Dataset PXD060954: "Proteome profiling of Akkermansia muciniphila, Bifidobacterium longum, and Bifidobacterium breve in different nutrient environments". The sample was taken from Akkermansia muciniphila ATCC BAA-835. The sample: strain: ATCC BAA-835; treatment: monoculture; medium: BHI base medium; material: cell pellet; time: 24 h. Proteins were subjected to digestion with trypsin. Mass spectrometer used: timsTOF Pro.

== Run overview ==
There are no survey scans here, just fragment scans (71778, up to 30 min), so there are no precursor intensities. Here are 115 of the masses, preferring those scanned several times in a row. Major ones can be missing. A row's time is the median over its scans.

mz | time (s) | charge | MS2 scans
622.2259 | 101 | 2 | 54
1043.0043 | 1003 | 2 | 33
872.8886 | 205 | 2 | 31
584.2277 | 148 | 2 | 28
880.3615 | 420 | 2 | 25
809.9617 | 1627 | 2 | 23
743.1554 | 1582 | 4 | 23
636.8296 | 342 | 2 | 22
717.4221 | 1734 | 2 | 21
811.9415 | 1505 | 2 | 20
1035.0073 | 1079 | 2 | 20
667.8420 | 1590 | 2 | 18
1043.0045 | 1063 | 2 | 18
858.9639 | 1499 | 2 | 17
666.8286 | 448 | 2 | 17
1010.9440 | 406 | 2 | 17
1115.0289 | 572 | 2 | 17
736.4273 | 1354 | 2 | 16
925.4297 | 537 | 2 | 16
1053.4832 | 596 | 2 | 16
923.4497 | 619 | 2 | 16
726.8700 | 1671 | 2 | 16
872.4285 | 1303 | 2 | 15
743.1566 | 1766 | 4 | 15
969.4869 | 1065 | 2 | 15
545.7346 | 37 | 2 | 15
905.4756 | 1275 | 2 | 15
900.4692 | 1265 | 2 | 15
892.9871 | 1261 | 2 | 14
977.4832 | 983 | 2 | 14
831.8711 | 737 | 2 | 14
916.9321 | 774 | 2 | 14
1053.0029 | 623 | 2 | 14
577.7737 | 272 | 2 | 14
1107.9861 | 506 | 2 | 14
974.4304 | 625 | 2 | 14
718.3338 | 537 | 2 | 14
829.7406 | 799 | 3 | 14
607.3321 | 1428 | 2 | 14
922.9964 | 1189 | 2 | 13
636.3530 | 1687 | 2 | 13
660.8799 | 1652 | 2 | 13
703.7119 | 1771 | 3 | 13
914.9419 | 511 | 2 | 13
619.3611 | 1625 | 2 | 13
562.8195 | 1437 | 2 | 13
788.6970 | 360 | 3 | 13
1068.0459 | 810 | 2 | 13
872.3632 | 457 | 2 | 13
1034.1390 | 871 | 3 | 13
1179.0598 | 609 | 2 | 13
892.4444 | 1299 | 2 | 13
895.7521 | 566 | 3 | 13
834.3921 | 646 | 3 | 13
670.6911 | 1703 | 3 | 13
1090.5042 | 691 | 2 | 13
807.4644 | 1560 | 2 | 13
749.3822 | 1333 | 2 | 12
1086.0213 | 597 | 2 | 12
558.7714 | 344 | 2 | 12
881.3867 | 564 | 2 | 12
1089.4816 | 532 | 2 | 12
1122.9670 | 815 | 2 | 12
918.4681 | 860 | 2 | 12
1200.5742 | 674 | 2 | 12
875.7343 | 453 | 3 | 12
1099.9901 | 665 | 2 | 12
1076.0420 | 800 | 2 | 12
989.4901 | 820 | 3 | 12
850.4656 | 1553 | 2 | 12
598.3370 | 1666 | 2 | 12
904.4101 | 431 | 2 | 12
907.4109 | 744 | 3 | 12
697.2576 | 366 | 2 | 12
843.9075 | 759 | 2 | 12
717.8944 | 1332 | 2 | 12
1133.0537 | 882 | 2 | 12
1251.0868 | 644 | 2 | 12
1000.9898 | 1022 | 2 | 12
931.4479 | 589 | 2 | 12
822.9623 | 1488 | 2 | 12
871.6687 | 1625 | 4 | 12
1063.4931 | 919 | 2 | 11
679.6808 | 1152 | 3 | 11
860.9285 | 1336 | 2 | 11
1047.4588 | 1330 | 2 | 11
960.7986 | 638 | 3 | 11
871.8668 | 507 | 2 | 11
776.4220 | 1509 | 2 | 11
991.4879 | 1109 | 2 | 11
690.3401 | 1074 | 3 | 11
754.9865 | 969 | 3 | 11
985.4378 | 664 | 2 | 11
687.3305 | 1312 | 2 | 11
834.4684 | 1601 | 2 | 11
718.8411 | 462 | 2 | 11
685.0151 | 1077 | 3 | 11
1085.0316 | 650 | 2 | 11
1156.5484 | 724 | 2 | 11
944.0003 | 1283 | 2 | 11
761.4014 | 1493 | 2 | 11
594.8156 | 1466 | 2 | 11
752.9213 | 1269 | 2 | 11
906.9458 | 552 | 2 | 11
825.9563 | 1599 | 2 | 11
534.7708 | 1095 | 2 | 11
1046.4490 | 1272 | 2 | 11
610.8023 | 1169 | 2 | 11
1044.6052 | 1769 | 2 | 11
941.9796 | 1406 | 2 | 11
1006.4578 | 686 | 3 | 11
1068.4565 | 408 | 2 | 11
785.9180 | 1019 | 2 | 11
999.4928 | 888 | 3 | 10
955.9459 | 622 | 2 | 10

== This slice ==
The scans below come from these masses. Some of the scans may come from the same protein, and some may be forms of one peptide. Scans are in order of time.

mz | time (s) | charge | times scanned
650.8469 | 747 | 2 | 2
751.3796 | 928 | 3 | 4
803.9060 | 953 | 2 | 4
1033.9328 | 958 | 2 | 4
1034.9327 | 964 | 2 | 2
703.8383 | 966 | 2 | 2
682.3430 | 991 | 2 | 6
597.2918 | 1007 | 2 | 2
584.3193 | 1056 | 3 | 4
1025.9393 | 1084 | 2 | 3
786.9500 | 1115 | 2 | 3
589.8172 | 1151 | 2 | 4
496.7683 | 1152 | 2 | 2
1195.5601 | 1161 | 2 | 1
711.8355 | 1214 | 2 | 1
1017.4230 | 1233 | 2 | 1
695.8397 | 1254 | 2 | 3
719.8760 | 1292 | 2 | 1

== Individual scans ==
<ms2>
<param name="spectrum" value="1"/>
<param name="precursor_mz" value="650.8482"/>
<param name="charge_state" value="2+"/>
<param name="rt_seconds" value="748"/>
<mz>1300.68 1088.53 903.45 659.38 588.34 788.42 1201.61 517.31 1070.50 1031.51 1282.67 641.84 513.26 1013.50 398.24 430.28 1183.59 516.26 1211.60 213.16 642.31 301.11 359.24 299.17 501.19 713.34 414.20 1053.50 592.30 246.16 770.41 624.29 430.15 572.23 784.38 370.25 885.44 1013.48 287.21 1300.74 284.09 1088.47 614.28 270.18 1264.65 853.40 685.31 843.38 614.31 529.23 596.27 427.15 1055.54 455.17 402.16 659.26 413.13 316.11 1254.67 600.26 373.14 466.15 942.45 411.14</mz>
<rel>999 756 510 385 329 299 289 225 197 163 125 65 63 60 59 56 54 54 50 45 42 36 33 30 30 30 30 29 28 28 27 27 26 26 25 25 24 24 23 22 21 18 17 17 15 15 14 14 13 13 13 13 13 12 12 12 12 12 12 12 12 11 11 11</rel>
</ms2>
Peptide: VIGQDEAASAIAR 0.99
Protein: ATPase AAA-2 domain protein (Amuc_0059, B2ULB6)
Matched peaks: {"b2+": 213.16, "y2+": 246.16, "b3+": 270.18, "internal-IGQ": 299.17, "internal-GQD": 301.11, "internal-DEA": 316.11, "y3+": 359.24, "a4+": 370.25, "internal-QDE": 373.14, "b4+": 398.24, "internal-IGQD": 414.20, "internal-GQDE": 430.15, "y4+": 430.28, "b5+": 513.26, "y10++": 516.26, "y5+": 517.31, "y6+": 588.34, "y12-H2O++": 592.30, "a6+": 614.31, "p-H2O++": 641.84, "b6+": 642.31, "y7+": 659.38, "b7+": 713.34, "y8-H2O+": 770.41, "b8+": 784.38, "y8+": 788.42, "b9-H2O+": 853.40, "y9-H2O+": 885.44, "y9+": 903.45, "b10+": 942.45, "y10-H2O+": 1013.50, "y10+": 1031.51, "b11+": 1055.54, "y11+": 1088.53, "y12+": 1201.61, "p+": 1300.68}

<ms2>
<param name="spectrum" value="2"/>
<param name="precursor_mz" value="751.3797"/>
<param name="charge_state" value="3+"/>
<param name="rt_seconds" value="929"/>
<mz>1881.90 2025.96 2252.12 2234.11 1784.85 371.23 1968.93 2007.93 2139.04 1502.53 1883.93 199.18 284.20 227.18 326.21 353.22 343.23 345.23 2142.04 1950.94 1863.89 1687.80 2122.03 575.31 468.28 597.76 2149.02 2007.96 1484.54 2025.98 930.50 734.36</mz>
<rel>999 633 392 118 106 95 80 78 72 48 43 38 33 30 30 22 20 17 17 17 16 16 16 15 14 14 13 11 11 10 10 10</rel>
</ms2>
Peptide: LIGSPPGYVGHDEGGQLTEAVR 0.90
Protein: ATPase AAA-2 domain protein (Amuc_0059, B2ULB6)
Matched peaks: {"a2+": 199.18, "b2+": 227.18, "b3+": 284.20, "a4+": 343.23, "b4-H2O+": 353.22, "b4+": 371.23, "b5+": 468.28, "y5+": 575.31, "y14++": 734.36, "y9+": 930.50, "y16+": 1687.80, "y17+": 1784.85, "y18-H2O+": 1863.89, "y18+": 1881.90, "y19-H2O+": 1950.94, "y19+": 1968.93, "y20-H2O+": 2007.96, "y20+": 2025.96, "y21-NH3+": 2122.03, "y21+": 2139.04, "p+": 2252.12}

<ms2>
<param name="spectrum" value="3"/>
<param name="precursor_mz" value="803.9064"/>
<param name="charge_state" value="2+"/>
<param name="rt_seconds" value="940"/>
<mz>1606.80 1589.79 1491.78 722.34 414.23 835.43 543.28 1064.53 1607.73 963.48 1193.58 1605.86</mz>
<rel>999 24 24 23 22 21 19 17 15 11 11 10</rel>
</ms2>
Peptide: DKAVETQLFEEAAR 0.90
Protein: ATPase AAA-2 domain protein (Amuc_0059, B2ULB6)
Matched peaks: {"b4+": 414.23, "b5+": 543.28, "y6+": 722.34, "y7+": 835.43, "y8+": 963.48, "y9+": 1064.53, "y10+": 1193.58, "y13+": 1491.78, "p+": 1606.80}

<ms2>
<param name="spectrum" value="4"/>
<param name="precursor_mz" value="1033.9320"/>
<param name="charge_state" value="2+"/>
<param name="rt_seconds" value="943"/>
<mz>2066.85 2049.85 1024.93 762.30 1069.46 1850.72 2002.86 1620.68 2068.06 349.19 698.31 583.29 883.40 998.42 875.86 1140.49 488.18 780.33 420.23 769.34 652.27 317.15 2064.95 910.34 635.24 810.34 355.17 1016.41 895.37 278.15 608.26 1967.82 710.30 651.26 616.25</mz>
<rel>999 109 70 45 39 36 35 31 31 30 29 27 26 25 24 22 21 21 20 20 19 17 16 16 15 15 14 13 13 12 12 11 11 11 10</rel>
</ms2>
Peptide: QSTMGFGAM(ox)AADNADYAAMK 0.99
Protein: ATPase AAA-2 domain protein (Amuc_0059, B2ULB6)
Matched peaks: {"y2+": 278.15, "b3+": 317.15, "y3+": 349.19, "y4+": 420.23, "b5-NH3+": 488.18, "y5+": 583.29, "b6-NH3+": 635.24, "b6+": 652.27, "y6+": 698.31, "y7+": 769.34, "b8+": 780.33, "y16++": 810.34, "y17++": 875.86, "y8+": 883.40, "b9-NH3+": 910.34, "b10+": 998.42, "p-H2O++": 1024.93, "b11+": 1069.46, "y11+": 1140.49, "p+": 2066.85}

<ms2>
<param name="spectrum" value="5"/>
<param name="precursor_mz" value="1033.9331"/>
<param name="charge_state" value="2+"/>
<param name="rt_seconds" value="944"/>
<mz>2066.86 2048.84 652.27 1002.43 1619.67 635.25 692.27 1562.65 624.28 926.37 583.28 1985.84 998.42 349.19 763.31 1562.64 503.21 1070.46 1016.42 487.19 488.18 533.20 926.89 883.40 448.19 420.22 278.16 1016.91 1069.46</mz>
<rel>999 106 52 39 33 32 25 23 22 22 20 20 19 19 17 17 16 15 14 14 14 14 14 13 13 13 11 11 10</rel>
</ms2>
The same precursor as scan 4 and at about the same time. Recurring here: that scan's b6+, b10+, b11+, y2+, y3+, y4+, y5+ and y8+.
Peptide: QSTMGFGAM(ox)AADNADYAAMK 0.99
Protein: ATPase AAA-2 domain protein (Amuc_0059, B2ULB6)
Matched peaks: {"y2+": 278.16, "y3+": 349.19, "y4+": 420.22, "b4+": 448.19, "b5-H2O+": 487.19, "b5-NH3+": 488.18, "y5+": 583.28, "a6+": 624.28, "b6-NH3+": 635.25, "b6+": 652.27, "b7-NH3+": 692.27, "b8-NH3+": 763.31, "y8+": 883.40, "b10+": 998.42, "b11+": 1069.46, "y15+": 1562.65, "y16+": 1619.67, "p+": 2066.86}

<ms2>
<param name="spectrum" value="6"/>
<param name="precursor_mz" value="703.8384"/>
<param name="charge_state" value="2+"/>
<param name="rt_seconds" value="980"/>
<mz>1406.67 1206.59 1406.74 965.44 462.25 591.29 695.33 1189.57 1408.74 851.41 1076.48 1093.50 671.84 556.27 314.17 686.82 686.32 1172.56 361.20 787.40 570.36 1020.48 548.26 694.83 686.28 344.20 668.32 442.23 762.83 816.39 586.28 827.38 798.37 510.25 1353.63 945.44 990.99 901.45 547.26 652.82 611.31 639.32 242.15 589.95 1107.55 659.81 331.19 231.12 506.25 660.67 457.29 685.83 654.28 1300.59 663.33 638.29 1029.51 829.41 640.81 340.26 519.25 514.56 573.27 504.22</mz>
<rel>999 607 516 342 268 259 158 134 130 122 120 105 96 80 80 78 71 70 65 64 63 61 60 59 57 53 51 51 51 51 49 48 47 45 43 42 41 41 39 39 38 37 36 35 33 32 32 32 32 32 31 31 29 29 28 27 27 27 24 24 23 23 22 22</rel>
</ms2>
Peptide: AELQNM(ox)LETWR 0.99
Protein: ATPase AAA-2 domain protein (Amuc_0059, B2ULB6)
Matched peaks: {"internal-LQ": 242.15, "b3+": 314.17, "y2+": 361.20, "b4+": 442.23, "y3+": 462.25, "y8++": 547.26, "b5+": 556.27, "y4-H2O+": 573.27, "y4+": 591.29, "y10-NH3++": 659.81, "y10++": 668.32, "p-CH4SO++": 671.84, "b6-NH3+": 686.28, "p-H2O++": 694.83, "p-NH3++": 695.33, "b7-H2O+": 798.37, "b7+": 816.39, "y6+": 851.41, "y7-CH4SO+": 901.45, "b8+": 945.44, "y7+": 965.44, "y8-CH4SO+": 1029.51, "y8-NH3+": 1076.48, "y8+": 1093.50, "y9-NH3+": 1189.57, "y9+": 1206.59, "p+": 1406.67}

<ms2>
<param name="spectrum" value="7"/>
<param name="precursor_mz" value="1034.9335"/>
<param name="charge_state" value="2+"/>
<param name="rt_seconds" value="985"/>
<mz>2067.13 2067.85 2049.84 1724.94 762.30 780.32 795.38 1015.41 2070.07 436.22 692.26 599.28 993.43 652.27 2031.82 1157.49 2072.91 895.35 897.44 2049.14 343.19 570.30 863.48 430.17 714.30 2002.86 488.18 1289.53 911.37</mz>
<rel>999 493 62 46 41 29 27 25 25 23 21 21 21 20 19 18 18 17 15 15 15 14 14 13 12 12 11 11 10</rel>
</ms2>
Peptide: QSTMGFGAMAADNADYAAM(ox)K as its M+2 isotope 0.85; or QSTMGFGAMAADN(deam)ADYAAM(ox)K as its M+1 isotope 0.05
Deamidation and a 13C precursor both add about 1 Da.
Protein: ATPase AAA-2 domain protein (Amuc_0059, B2ULB6)
Matched peaks (top candidate): {"b4-H2O+": 430.17, "y4+": 436.22, "b5-NH3+": 488.18, "y5+": 599.28, "b6+": 652.27, "b7-NH3+": 692.26, "y6+": 714.30, "b8+": 780.32, "b9+": 911.37}

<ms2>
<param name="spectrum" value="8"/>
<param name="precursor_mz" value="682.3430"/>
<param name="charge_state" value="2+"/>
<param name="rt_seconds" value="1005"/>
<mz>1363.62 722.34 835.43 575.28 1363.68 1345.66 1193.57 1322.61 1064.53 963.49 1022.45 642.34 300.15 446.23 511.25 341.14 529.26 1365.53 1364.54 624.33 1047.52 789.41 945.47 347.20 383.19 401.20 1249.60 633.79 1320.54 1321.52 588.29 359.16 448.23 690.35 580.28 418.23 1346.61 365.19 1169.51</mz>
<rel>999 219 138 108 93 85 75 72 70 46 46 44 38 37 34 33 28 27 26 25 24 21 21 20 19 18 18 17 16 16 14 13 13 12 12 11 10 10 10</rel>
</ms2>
Compared with scan 3, the neutral mass is about 243.13 Da lighter. Recurring here: scan 3's y6+, y7+, y8+, y9+ and y10+. Shifted by that mass: scan 3's b5+ to 300.15 (b3+ here).
Peptide: AVETQLFEEAAR 0.99
Protein: ATPase AAA-2 domain protein (Amuc_0059, B2ULB6)
Matched peaks: {"b3+": 300.15, "internal-ETQ-H2O": 341.14, "internal-ETQ": 359.16, "b4-H2O+": 383.19, "b4+": 401.20, "y4+": 446.23, "b5-H2O+": 511.25, "b5+": 529.26, "y5+": 575.28, "y10-H2O++": 588.29, "b6-H2O+": 624.33, "b6+": 642.34, "y6+": 722.34, "b7+": 789.41, "y7+": 835.43, "y8-H2O+": 945.47, "y8+": 963.49, "y9+": 1064.53, "y10+": 1193.57, "p+": 1363.68}

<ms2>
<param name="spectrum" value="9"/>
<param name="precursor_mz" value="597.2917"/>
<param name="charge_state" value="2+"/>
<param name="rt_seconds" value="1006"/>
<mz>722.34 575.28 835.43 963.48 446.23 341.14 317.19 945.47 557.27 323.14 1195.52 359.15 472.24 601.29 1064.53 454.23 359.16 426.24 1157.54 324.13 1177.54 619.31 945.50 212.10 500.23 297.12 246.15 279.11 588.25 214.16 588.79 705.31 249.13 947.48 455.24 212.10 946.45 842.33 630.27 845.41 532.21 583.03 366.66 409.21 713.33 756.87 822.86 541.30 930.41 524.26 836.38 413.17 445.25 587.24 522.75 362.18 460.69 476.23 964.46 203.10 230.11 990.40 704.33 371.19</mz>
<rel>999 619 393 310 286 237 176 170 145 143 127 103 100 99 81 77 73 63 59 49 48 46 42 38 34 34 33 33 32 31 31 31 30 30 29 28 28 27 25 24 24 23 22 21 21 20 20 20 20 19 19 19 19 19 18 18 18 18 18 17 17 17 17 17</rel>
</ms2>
Compared with scan 8, this peptide measures about 170.10 Da lighter. Recurring here: that scan's y4+, y5+, y6+, y7+, y8+ and y9+. Moved by the same mass: that scan's b5+ to 359.15 (b3+ here), b6+ to 472.24 (b4+ here), b7+ to 619.31 (b5+ here).
Peptide: ETQLFEEAAR 0.99
Protein: ATPase AAA-2 domain protein (Amuc_0059, B2ULB6)
Matched peaks: {"a2+": 203.10, "y2+": 246.15, "y3+": 317.19, "b3-H2O+": 341.14, "b3+": 359.15, "y7-H2O++": 409.21, "y4+": 446.23, "b4-H2O+": 454.23, "b4+": 472.24, "y9-NH3++": 524.26, "y5-H2O+": 557.27, "y5+": 575.28, "b5-H2O+": 601.29, "b5+": 619.31, "y6-H2O+": 704.33, "y6-NH3+": 705.31, "y6+": 722.34, "y7+": 835.43, "b8-H2O+": 930.41, "y8-H2O+": 945.47, "y8-NH3+": 946.45, "y8+": 963.48, "y9+": 1064.53}

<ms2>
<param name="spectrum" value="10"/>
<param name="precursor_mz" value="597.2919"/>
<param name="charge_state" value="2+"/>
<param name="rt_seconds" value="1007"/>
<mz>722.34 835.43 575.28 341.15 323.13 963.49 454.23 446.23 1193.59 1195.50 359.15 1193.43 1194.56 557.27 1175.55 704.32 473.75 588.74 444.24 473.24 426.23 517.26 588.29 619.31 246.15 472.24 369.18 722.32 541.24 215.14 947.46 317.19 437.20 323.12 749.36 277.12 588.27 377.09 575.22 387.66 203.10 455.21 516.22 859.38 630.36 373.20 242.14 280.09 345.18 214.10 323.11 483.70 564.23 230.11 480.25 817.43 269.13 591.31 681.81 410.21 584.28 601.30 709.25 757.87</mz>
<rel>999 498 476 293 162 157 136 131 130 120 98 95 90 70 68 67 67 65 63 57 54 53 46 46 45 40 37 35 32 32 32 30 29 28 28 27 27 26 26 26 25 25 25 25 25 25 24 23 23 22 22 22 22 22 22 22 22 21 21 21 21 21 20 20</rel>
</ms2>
The same precursor as scan 9 and at about the same time. Recurring here: scan 9's b5+, y2+, y3+, y4+, y5+, y6+, y7+ and y8+.
Peptide: ETQLFEEAAR 0.99
Protein: ATPase AAA-2 domain protein (Amuc_0059, B2ULB6)
Matched peaks: {"a2+": 203.10, "internal-TQ": 230.11, "y2+": 246.15, "internal-FE": 277.12, "y3+": 317.19, "b3-H2O+": 341.15, "b3+": 359.15, "a4+": 444.24, "y4+": 446.23, "b4-H2O+": 454.23, "b4-NH3+": 455.21, "b4+": 472.24, "y8-H2O++": 473.24, "y5-H2O+": 557.27, "y5+": 575.28, "p-H2O++": 588.29, "a5+": 591.31, "b5-H2O+": 601.30, "b5+": 619.31, "y6-H2O+": 704.32, "y6+": 722.34, "y7-H2O+": 817.43, "y7+": 835.43, "b7-H2O+": 859.38, "y8+": 963.49}

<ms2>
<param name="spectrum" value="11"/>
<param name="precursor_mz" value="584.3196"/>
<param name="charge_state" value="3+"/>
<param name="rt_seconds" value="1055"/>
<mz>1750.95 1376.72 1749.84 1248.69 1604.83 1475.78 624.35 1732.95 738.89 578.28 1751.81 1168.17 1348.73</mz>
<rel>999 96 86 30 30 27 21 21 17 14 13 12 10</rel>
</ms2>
Peptide: RRPYSVILFDEVEK 0.90
Protein: ATPase AAA-2 domain protein (Amuc_0059, B2ULB6)
Matched peaks: {"b10++": 624.35, "a11+": 1348.73, "b11+": 1376.72, "b12+": 1475.78, "b13+": 1604.83, "p+": 1750.95}

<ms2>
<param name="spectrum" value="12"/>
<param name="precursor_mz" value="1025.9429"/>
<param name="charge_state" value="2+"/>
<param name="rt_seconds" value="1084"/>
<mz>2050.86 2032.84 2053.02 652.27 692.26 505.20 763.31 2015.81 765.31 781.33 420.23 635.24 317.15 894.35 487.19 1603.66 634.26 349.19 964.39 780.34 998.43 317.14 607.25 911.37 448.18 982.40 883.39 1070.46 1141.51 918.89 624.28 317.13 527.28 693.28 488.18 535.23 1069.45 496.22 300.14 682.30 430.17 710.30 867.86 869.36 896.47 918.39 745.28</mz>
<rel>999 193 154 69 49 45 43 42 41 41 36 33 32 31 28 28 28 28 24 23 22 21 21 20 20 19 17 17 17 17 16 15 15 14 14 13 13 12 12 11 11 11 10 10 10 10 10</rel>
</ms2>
Compared with scan 4, this peptide measures about 15.98 Da lighter. Recurring here: that scan's b3+, b6+, b8+, y3+, y4+ and y8+. Shifted by that mass, divided by the ion's charge: scan 4's y17++ to 867.86.
Peptide: QSTMGFGAMAADNADYAAMK 0.90
Protein: ATPase AAA-2 domain protein (Amuc_0059, B2ULB6)
Matched peaks: {"b3+": 317.15, "y3+": 349.19, "y4+": 420.23, "b4-H2O+": 430.17, "b4+": 448.18, "b5-H2O+": 487.19, "b5-NH3+": 488.18, "b5+": 505.20, "y10++": 535.23, "a6+": 624.28, "b6-H2O+": 634.26, "b6-NH3+": 635.24, "b6+": 652.27, "b7-NH3+": 692.26, "b8-NH3+": 763.31, "y15-NH3++": 765.31, "b8+": 780.34, "y17++": 867.86, "y8+": 883.39, "b9-NH3+": 894.35, "b9+": 911.37, "y18++": 918.39, "b10-H2O+": 964.39, "b10+": 982.40, "y9+": 998.43, "y10+": 1069.45, "y16+": 1603.66, "p+": 2050.86}

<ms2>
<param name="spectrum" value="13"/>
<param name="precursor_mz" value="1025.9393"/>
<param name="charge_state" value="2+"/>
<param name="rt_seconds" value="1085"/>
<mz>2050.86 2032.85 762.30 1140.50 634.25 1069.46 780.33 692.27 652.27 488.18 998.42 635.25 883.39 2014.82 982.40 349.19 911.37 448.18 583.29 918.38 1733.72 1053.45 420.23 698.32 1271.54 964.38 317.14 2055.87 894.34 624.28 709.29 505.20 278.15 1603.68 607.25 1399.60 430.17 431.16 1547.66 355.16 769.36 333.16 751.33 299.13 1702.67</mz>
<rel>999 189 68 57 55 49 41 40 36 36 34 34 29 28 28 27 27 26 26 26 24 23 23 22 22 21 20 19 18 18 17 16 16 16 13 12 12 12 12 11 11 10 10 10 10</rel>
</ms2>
Same precursor as scan 12 and at about the same time. The peaks in common include scan 12's b10+, y3+, y4+, y8+, y9+, y10+, y16+ and y18++.
Peptide: QSTMGFGAMAADNADYAAMK 0.99
Protein: ATPase AAA-2 domain protein (Amuc_0059, B2ULB6)
Matched peaks: {"y2+": 278.15, "b3-H2O+": 299.13, "b3+": 317.14, "internal-GFGA": 333.16, "y3+": 349.19, "y4+": 420.23, "b4-H2O+": 430.17, "b4-NH3+": 431.16, "b4+": 448.18, "b5-NH3+": 488.18, "b5+": 505.20, "y5+": 583.29, "a6+": 624.28, "b6-NH3+": 635.25, "b6+": 652.27, "b7-NH3+": 692.27, "y6+": 698.32, "b7+": 709.29, "y7+": 769.36, "b8+": 780.33, "y8+": 883.39, "b9-NH3+": 894.34, "b9+": 911.37, "y18++": 918.38, "b10-H2O+": 964.38, "b10+": 982.40, "y9+": 998.42, "b11+": 1053.45, "y10+": 1069.46, "y11+": 1140.50, "y12+": 1271.54, "y14+": 1399.60, "y16+": 1603.68, "b17+": 1702.67, "p+": 2050.86}

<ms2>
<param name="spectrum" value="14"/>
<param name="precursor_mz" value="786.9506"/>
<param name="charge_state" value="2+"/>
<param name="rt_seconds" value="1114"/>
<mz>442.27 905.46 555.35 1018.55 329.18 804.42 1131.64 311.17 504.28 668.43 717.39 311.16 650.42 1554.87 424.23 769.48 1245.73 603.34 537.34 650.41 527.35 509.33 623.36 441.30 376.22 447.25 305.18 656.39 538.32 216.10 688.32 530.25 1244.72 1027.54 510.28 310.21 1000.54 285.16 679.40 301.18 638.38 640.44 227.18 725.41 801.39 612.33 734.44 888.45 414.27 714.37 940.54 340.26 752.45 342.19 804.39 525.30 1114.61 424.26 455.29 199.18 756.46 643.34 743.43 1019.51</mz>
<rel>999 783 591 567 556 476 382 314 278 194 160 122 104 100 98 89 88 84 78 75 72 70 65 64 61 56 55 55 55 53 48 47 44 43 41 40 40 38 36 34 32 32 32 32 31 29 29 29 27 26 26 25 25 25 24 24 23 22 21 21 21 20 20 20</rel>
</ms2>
Peptide: NTIIILTSNVGAASAK 0.99
Protein: ATPase AAA-2 domain protein (Amuc_0059, B2ULB6)
Matched peaks: {"b2+": 216.10, "a3+": 301.18, "y3+": 305.18, "b3-H2O+": 311.17, "b3+": 329.18, "y4+": 376.22, "a4+": 414.27, "internal-TIII": 441.30, "b4+": 442.27, "y5+": 447.25, "y6+": 504.28, "b5-H2O+": 537.34, "b5-NH3+": 538.32, "b5+": 555.35, "y7+": 603.34, "b6-H2O+": 650.42, "b6+": 668.43, "y14++": 679.40, "y8+": 717.39, "b7-NH3+": 752.45, "b7+": 769.48, "y9+": 804.42, "y10+": 905.46, "y11-H2O+": 1000.54, "y11+": 1018.55, "y12-NH3+": 1114.61, "y12+": 1131.64, "y13+": 1244.72}

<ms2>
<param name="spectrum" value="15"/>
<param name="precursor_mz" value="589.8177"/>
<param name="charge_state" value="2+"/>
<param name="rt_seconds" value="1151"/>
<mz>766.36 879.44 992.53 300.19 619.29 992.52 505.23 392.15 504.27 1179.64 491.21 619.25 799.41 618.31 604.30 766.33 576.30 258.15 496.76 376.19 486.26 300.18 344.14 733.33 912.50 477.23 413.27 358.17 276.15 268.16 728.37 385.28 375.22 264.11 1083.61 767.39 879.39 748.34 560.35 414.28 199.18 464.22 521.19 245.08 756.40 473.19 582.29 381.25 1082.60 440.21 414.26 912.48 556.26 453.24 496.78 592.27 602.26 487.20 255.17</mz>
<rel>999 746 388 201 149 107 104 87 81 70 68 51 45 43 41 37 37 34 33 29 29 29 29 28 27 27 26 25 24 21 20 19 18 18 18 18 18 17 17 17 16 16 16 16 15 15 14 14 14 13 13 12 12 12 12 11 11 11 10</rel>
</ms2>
Peptide: SVILFDEVEK 0.99
Protein: ATPase AAA-2 domain protein (Amuc_0059, B2ULB6)
Matched peaks: {"internal-DE": 245.08, "y2-H2O+": 258.15, "y2+": 276.15, "b3+": 300.19, "internal-DEV": 344.14, "y3+": 375.22, "internal-LFD": 376.19, "a4+": 385.28, "internal-FDE": 392.15, "b4+": 413.27, "y4-H2O+": 486.26, "internal-FDEV": 491.21, "y8++": 496.78, "y4+": 504.27, "internal-LFDE": 505.23, "b5+": 560.35, "y5-NH3+": 602.26, "y5+": 619.29, "y6-H2O+": 748.34, "y6+": 766.36, "y7+": 879.44, "y8+": 992.53}

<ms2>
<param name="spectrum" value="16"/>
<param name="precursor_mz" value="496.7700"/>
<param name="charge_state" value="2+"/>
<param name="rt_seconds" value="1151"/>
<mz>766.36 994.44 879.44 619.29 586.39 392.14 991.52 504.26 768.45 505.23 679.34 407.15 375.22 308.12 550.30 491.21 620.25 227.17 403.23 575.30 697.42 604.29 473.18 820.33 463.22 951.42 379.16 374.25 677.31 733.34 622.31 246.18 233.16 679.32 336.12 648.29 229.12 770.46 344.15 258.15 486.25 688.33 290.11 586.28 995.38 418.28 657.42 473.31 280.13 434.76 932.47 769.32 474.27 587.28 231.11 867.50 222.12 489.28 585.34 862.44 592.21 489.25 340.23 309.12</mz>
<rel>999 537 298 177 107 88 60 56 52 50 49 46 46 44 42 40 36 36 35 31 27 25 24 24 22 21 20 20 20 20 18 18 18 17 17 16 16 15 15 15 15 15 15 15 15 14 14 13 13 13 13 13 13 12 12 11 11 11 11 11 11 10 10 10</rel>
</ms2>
Against scan 15, this peptide measures about 186.10 Da lighter. Recurring here: scan 15's y3+, y4+, y5+, y6+ and y7+. Moved by the same mass: that scan's b4+ to 227.17 (b2+ here), b5+ to 374.25 (b3+ here).
Peptide: ILFDEVEK 0.99
Protein: ATPase AAA-2 domain protein (Amuc_0059, B2ULB6)
Matched peaks: {"b2+": 227.17, "y2-H2O+": 258.15, "b3+": 374.25, "y3+": 375.22, "internal-FDE": 392.14, "internal-DEVE": 473.18, "y4-H2O+": 486.25, "b4+": 489.28, "internal-FDEV": 491.21, "y4+": 504.26, "internal-LFDE": 505.23, "y5+": 619.29, "y6+": 766.36, "y7+": 879.44}

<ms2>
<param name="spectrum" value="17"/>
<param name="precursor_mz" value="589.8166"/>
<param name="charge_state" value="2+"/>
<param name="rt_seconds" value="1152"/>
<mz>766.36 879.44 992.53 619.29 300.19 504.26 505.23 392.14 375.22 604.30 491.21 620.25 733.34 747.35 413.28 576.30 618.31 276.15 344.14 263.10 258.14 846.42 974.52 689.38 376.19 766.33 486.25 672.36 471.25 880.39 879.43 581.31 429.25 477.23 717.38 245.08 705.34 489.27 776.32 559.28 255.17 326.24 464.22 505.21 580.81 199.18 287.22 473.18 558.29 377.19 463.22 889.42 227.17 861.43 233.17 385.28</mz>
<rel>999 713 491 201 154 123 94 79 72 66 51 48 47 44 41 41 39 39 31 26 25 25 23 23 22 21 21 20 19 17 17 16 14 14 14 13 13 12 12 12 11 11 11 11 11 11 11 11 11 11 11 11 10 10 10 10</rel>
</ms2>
Same precursor as scan 15 and at about the same time. The peaks in common include scan 15's b4+, y2+, y3+, y4+, y5+, y6+, y7+ and y8+.
Peptide: SVILFDEVEK 0.99
Protein: ATPase AAA-2 domain protein (Amuc_0059, B2ULB6)
Matched peaks: {"internal-IL-CO": 199.18, "internal-IL": 227.17, "internal-DE": 245.08, "y2-H2O+": 258.14, "internal-FD": 263.10, "y2+": 276.15, "b3+": 300.19, "internal-VIL": 326.24, "internal-DEV": 344.14, "y3+": 375.22, "internal-LFD": 376.19, "internal-FDE": 392.14, "b4+": 413.28, "y4-H2O+": 486.25, "internal-ILFD": 489.27, "internal-FDEV": 491.21, "y4+": 504.26, "internal-LFDE": 505.23, "p-H2O++": 580.81, "y5+": 619.29, "y6+": 766.36, "y7-H2O+": 861.43, "y7+": 879.44, "y8-H2O+": 974.52, "y8+": 992.53}

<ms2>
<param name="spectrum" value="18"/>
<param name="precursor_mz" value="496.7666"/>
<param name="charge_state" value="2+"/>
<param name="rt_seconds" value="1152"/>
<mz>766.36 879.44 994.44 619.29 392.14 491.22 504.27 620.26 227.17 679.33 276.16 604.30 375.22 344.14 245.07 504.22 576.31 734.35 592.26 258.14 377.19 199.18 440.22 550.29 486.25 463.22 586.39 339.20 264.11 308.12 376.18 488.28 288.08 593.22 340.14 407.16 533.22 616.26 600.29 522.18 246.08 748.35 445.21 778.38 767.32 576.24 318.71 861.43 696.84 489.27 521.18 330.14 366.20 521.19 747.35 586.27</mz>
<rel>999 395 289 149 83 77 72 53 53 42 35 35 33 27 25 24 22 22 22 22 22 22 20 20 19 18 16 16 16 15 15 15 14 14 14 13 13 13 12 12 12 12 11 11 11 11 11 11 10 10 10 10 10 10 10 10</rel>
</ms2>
The same precursor as scan 16 and at about the same time. Shared peaks include scan 16's b2+, b4+, y3+, y4+, y5+, y6+ and y7+.
Peptide: ILFDEVEK 0.99
Protein: ATPase AAA-2 domain protein (Amuc_0059, B2ULB6)
Matched peaks: {"a2+": 199.18, "b2+": 227.17, "internal-DE": 245.07, "y2-H2O+": 258.14, "y2+": 276.16, "internal-DEV": 344.14, "y3+": 375.22, "internal-FDE": 392.14, "y7++": 440.22, "y4-H2O+": 486.25, "b4+": 489.27, "y4+": 504.27, "y5+": 619.29, "y6-H2O+": 748.35, "y6+": 766.36, "y7-H2O+": 861.43, "y7+": 879.44}

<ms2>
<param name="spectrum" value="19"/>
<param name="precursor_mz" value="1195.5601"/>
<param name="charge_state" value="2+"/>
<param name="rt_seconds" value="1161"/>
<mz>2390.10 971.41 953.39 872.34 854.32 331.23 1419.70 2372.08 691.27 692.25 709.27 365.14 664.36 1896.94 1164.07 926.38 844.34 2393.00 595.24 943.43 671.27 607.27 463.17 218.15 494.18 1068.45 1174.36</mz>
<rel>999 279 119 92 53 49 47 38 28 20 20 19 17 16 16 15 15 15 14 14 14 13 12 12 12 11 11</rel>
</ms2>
Peptide: NSYETNYVPVTDEDVM(ox)SVLAK 0.99
Protein: ATPase AAA-2 domain protein (Amuc_0059, B2ULB6)
Matched peaks: {"y2+": 218.15, "y3+": 331.23, "b3+": 365.14, "b5+": 595.24, "y6+": 664.36, "b6-H2O+": 691.27, "b6-NH3+": 692.25, "b6+": 709.27, "a7+": 844.34, "b7-H2O+": 854.32, "b7+": 872.34, "b8-H2O+": 953.39, "b8+": 971.41, "b9+": 1068.45, "y13+": 1419.70, "y17+": 1896.94, "p+": 2390.10}

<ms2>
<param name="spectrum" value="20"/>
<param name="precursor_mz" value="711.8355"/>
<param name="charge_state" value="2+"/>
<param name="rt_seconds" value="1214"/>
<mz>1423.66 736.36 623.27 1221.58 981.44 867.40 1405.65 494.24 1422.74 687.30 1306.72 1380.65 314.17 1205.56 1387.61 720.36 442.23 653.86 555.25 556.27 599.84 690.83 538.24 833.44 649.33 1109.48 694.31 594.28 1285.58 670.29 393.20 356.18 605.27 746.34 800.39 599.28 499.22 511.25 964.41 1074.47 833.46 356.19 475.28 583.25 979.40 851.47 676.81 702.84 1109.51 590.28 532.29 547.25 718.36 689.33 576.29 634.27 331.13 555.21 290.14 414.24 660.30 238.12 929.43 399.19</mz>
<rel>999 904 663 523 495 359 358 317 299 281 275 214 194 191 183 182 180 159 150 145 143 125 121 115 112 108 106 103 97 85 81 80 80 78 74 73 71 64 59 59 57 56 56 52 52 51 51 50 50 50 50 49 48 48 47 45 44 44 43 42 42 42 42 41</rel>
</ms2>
Against scan 6, this peptide measures about 15.99 Da heavier. Shared peaks include scan 6's b3+, b4+ and b5+. Shifted by that mass, divided by the ion's charge: scan 6's y6+ to 867.40, y7+ to 981.44, y8+ to 1109.51, y8++ to 555.25.
Peptide: AELQNMLETW(diox)R 0.85; or another sequence or form 0.15
Protein: ATPase AAA-2 domain protein (Amuc_0059, B2ULB6)
Matched peaks: {"b3+": 314.17, "internal-LQN": 356.19, "a4+": 414.24, "b4+": 442.23, "y3+": 494.24, "y8++": 555.25, "b5+": 556.27, "y4-H2O+": 605.27, "y4+": 623.27, "b6-NH3+": 670.29, "b6+": 687.30, "p-H2O++": 702.84, "y5-H2O+": 718.36, "y5+": 736.36, "b7+": 800.39, "y6+": 867.40, "b8+": 929.43, "y7-NH3+": 964.41, "y7+": 981.44, "y8+": 1109.51, "y9-NH3+": 1205.56}

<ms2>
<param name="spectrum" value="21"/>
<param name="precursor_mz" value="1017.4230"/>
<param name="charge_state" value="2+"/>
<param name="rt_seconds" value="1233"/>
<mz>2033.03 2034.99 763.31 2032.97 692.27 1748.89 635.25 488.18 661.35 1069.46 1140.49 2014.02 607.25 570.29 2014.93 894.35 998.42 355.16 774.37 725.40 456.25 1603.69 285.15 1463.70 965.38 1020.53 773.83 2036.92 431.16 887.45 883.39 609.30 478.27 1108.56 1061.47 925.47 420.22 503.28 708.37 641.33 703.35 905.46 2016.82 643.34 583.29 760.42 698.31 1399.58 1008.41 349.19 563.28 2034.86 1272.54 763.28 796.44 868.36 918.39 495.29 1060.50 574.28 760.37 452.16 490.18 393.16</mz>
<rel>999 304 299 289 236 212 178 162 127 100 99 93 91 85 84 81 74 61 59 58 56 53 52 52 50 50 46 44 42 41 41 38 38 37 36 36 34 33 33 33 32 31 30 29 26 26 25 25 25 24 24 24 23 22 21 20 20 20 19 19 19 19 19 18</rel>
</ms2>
Against scan 13, this peptide measures about 17.03 Da lighter. Shared peaks include scan 13's y6+, y8+, y9+, y10+, y11+, y14+, y16+ and y18++. Moved by the same mass: scan 13's b4+ to 431.16, b5+ to 488.18, b6+ to 635.25, b7+ to 692.27, b8+ to 763.31.
Peptide: (pyro)-QSTMGFGAMAADNADYAAMK 0.99
Protein: ATPase AAA-2 domain protein (Amuc_0059, B2ULB6)
Matched peaks: {"y3+": 349.19, "internal-MGFG": 393.16, "y4+": 420.22, "b4+": 431.16, "b5+": 488.18, "y5+": 583.29, "a6+": 607.25, "b6+": 635.25, "b7+": 692.27, "y6+": 698.31, "b8+": 763.31, "y15++": 773.83, "y8+": 883.39, "b9+": 894.35, "y18++": 918.39, "b10+": 965.38, "y9+": 998.42, "p-H2O++": 1008.41, "y10+": 1069.46, "y11+": 1140.49, "y14+": 1399.58, "y16+": 1603.69}
Likely co-fragmented peptide: QGVPLMVAESPYVGTGIEGK (2+, m/z 1016.52): b3+ 285.15, b5+ 495.29, y5+ 503.28, y7+ 661.35, b7+ 725.40, y8+ 760.42, b8+ 796.44, b9+ 925.47, y10+ 1020.53

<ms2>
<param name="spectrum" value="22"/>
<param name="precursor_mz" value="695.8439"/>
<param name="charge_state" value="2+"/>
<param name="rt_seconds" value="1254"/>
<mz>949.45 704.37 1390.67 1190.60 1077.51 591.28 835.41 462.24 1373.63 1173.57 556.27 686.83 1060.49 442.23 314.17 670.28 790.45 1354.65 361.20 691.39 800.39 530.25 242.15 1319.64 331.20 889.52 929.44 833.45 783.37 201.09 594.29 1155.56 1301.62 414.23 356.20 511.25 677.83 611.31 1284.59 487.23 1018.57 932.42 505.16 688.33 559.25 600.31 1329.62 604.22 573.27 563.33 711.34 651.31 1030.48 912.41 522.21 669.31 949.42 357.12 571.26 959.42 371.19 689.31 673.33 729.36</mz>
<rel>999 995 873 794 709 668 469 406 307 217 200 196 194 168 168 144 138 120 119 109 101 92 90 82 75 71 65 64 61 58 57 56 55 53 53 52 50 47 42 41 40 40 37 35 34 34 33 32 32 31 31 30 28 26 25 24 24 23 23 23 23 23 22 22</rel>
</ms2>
Against scan 6, the neutral mass is about 15.99 Da lighter. The peaks in common include that scan's b3+, b4+, b5+, y2+, y3+ and y4+. Shifted by that mass: that scan's b7+ to 800.39, b8+ to 929.44, y6+ to 835.41, y7+ to 949.45, y8+ to 1077.51.
Peptide: AELQNMLETWR 0.99
Protein: ATPase AAA-2 domain protein (Amuc_0059, B2ULB6)
Matched peaks: {"b2+": 201.09, "internal-LQ": 242.15, "b3+": 314.17, "y2+": 361.20, "internal-ELQ": 371.19, "a4+": 414.23, "b4+": 442.23, "y3+": 462.24, "internal-LQNM": 487.23, "y8-H2O++": 530.25, "b5+": 556.27, "y4-H2O+": 573.27, "y4+": 591.28, "y10-H2O++": 651.31, "b6-NH3+": 670.28, "p-H2O++": 686.83, "y5+": 704.37, "b7-NH3+": 783.37, "b7+": 800.39, "y6+": 835.41, "b8-NH3+": 912.41, "b8+": 929.44, "y7-NH3+": 932.42, "y7+": 949.45, "b9+": 1030.48, "y8-NH3+": 1060.49, "y8+": 1077.51, "y9-NH3+": 1173.57, "y9+": 1190.60, "y10-H2O+": 1301.62, "y10+": 1319.64, "p+": 1390.67}

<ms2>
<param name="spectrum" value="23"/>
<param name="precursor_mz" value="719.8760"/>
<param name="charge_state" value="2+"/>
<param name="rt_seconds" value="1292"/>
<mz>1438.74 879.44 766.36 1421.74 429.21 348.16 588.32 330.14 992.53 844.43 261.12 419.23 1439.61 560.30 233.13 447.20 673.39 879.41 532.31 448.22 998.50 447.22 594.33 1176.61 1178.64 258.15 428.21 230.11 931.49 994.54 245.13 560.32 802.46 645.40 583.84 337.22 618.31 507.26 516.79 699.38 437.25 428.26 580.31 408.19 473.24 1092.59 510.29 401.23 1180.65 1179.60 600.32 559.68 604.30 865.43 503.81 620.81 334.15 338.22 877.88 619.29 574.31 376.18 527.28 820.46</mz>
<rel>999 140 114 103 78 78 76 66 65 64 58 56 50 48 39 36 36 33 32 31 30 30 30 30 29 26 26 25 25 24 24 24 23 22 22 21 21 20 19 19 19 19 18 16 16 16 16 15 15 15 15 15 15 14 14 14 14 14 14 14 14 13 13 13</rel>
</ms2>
Relative to scan 15, this peptide measures about 260.12 Da heavier. Recurring here: that scan's y5+, y6+, y7+ and y8+. Shifted by that mass: that scan's b3+ to 560.30 (b5+ here), b4+ to 673.39 (b6+ here), b5+ to 820.46 (b7+ here).
Peptide: PYSVILFDEVEK 0.99
Protein: ATPase AAA-2 domain protein (Amuc_0059, B2ULB6)
Matched peaks: {"a2+": 233.13, "y2-H2O+": 258.15, "b2+": 261.12, "b3-H2O+": 330.14, "b3+": 348.16, "internal-LFD": 376.18, "a4+": 419.23, "b4-H2O+": 429.21, "b4+": 447.22, "a5+": 532.31, "b5+": 560.30, "y5+": 619.29, "a6+": 645.40, "b6+": 673.39, "y6+": 766.36, "b7-H2O+": 802.46, "b7+": 820.46, "y7+": 879.44, "y8+": 992.53, "y10+": 1178.64, "p+": 1438.74}

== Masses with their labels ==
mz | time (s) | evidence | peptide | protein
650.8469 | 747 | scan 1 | VIGQDEAASAIAR | ATPase AAA-2 domain protein (B2ULB6)
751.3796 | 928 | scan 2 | LIGSPPGYVGHDEGGQLTEAVR | ATPase AAA-2 domain protein (B2ULB6)
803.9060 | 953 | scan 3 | DKAVETQLFEEAAR | ATPase AAA-2 domain protein (B2ULB6)
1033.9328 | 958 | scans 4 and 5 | QSTMGFGAM(ox)AADNADYAAMK | ATPase AAA-2 domain protein (B2ULB6)
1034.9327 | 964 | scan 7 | QSTMGFGAMAADNADYAAM(ox)K as its M+2 isotope | ATPase AAA-2 domain protein (B2ULB6)
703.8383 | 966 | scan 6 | AELQNM(ox)LETWR | ATPase AAA-2 domain protein (B2ULB6)
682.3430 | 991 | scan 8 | AVETQLFEEAAR | ATPase AAA-2 domain protein (B2ULB6)
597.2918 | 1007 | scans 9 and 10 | ETQLFEEAAR | ATPase AAA-2 domain protein (B2ULB6)
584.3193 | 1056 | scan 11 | RRPYSVILFDEVEK | ATPase AAA-2 domain protein (B2ULB6)
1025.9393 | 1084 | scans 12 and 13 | QSTMGFGAMAADNADYAAMK | ATPase AAA-2 domain protein (B2ULB6)
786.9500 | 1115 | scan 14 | NTIIILTSNVGAASAK | ATPase AAA-2 domain protein (B2ULB6)
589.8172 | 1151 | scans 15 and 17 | SVILFDEVEK | ATPase AAA-2 domain protein (B2ULB6)
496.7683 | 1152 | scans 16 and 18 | ILFDEVEK | ATPase AAA-2 domain protein (B2ULB6)
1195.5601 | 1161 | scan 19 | NSYETNYVPVTDEDVM(ox)SVLAK | ATPase AAA-2 domain protein (B2ULB6)
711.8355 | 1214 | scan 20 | AELQNMLETW(diox)R | ATPase AAA-2 domain protein (B2ULB6)
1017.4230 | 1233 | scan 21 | (pyro)-QSTMGFGAMAADNADYAAMK | ATPase AAA-2 domain protein (B2ULB6)
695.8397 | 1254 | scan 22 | AELQNMLETWR | ATPase AAA-2 domain protein (B2ULB6)
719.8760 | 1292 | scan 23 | PYSVILFDEVEK | ATPase AAA-2 domain protein (B2ULB6)

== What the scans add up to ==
- Scans 1, 2, 3, 4, 5, 6, 7, 8, 9, 10, 11, 12, 13, 14, 15, 16, 17, 18, 19, 20, 21, 22 and 23: 13 peptides of ATPase AAA-2 domain protein (Amuc_0059, B2ULB6). These scans cover residues 457-470, 480-511, 539-551, 615-650, 680-695 and 697-716 of its 860 residues.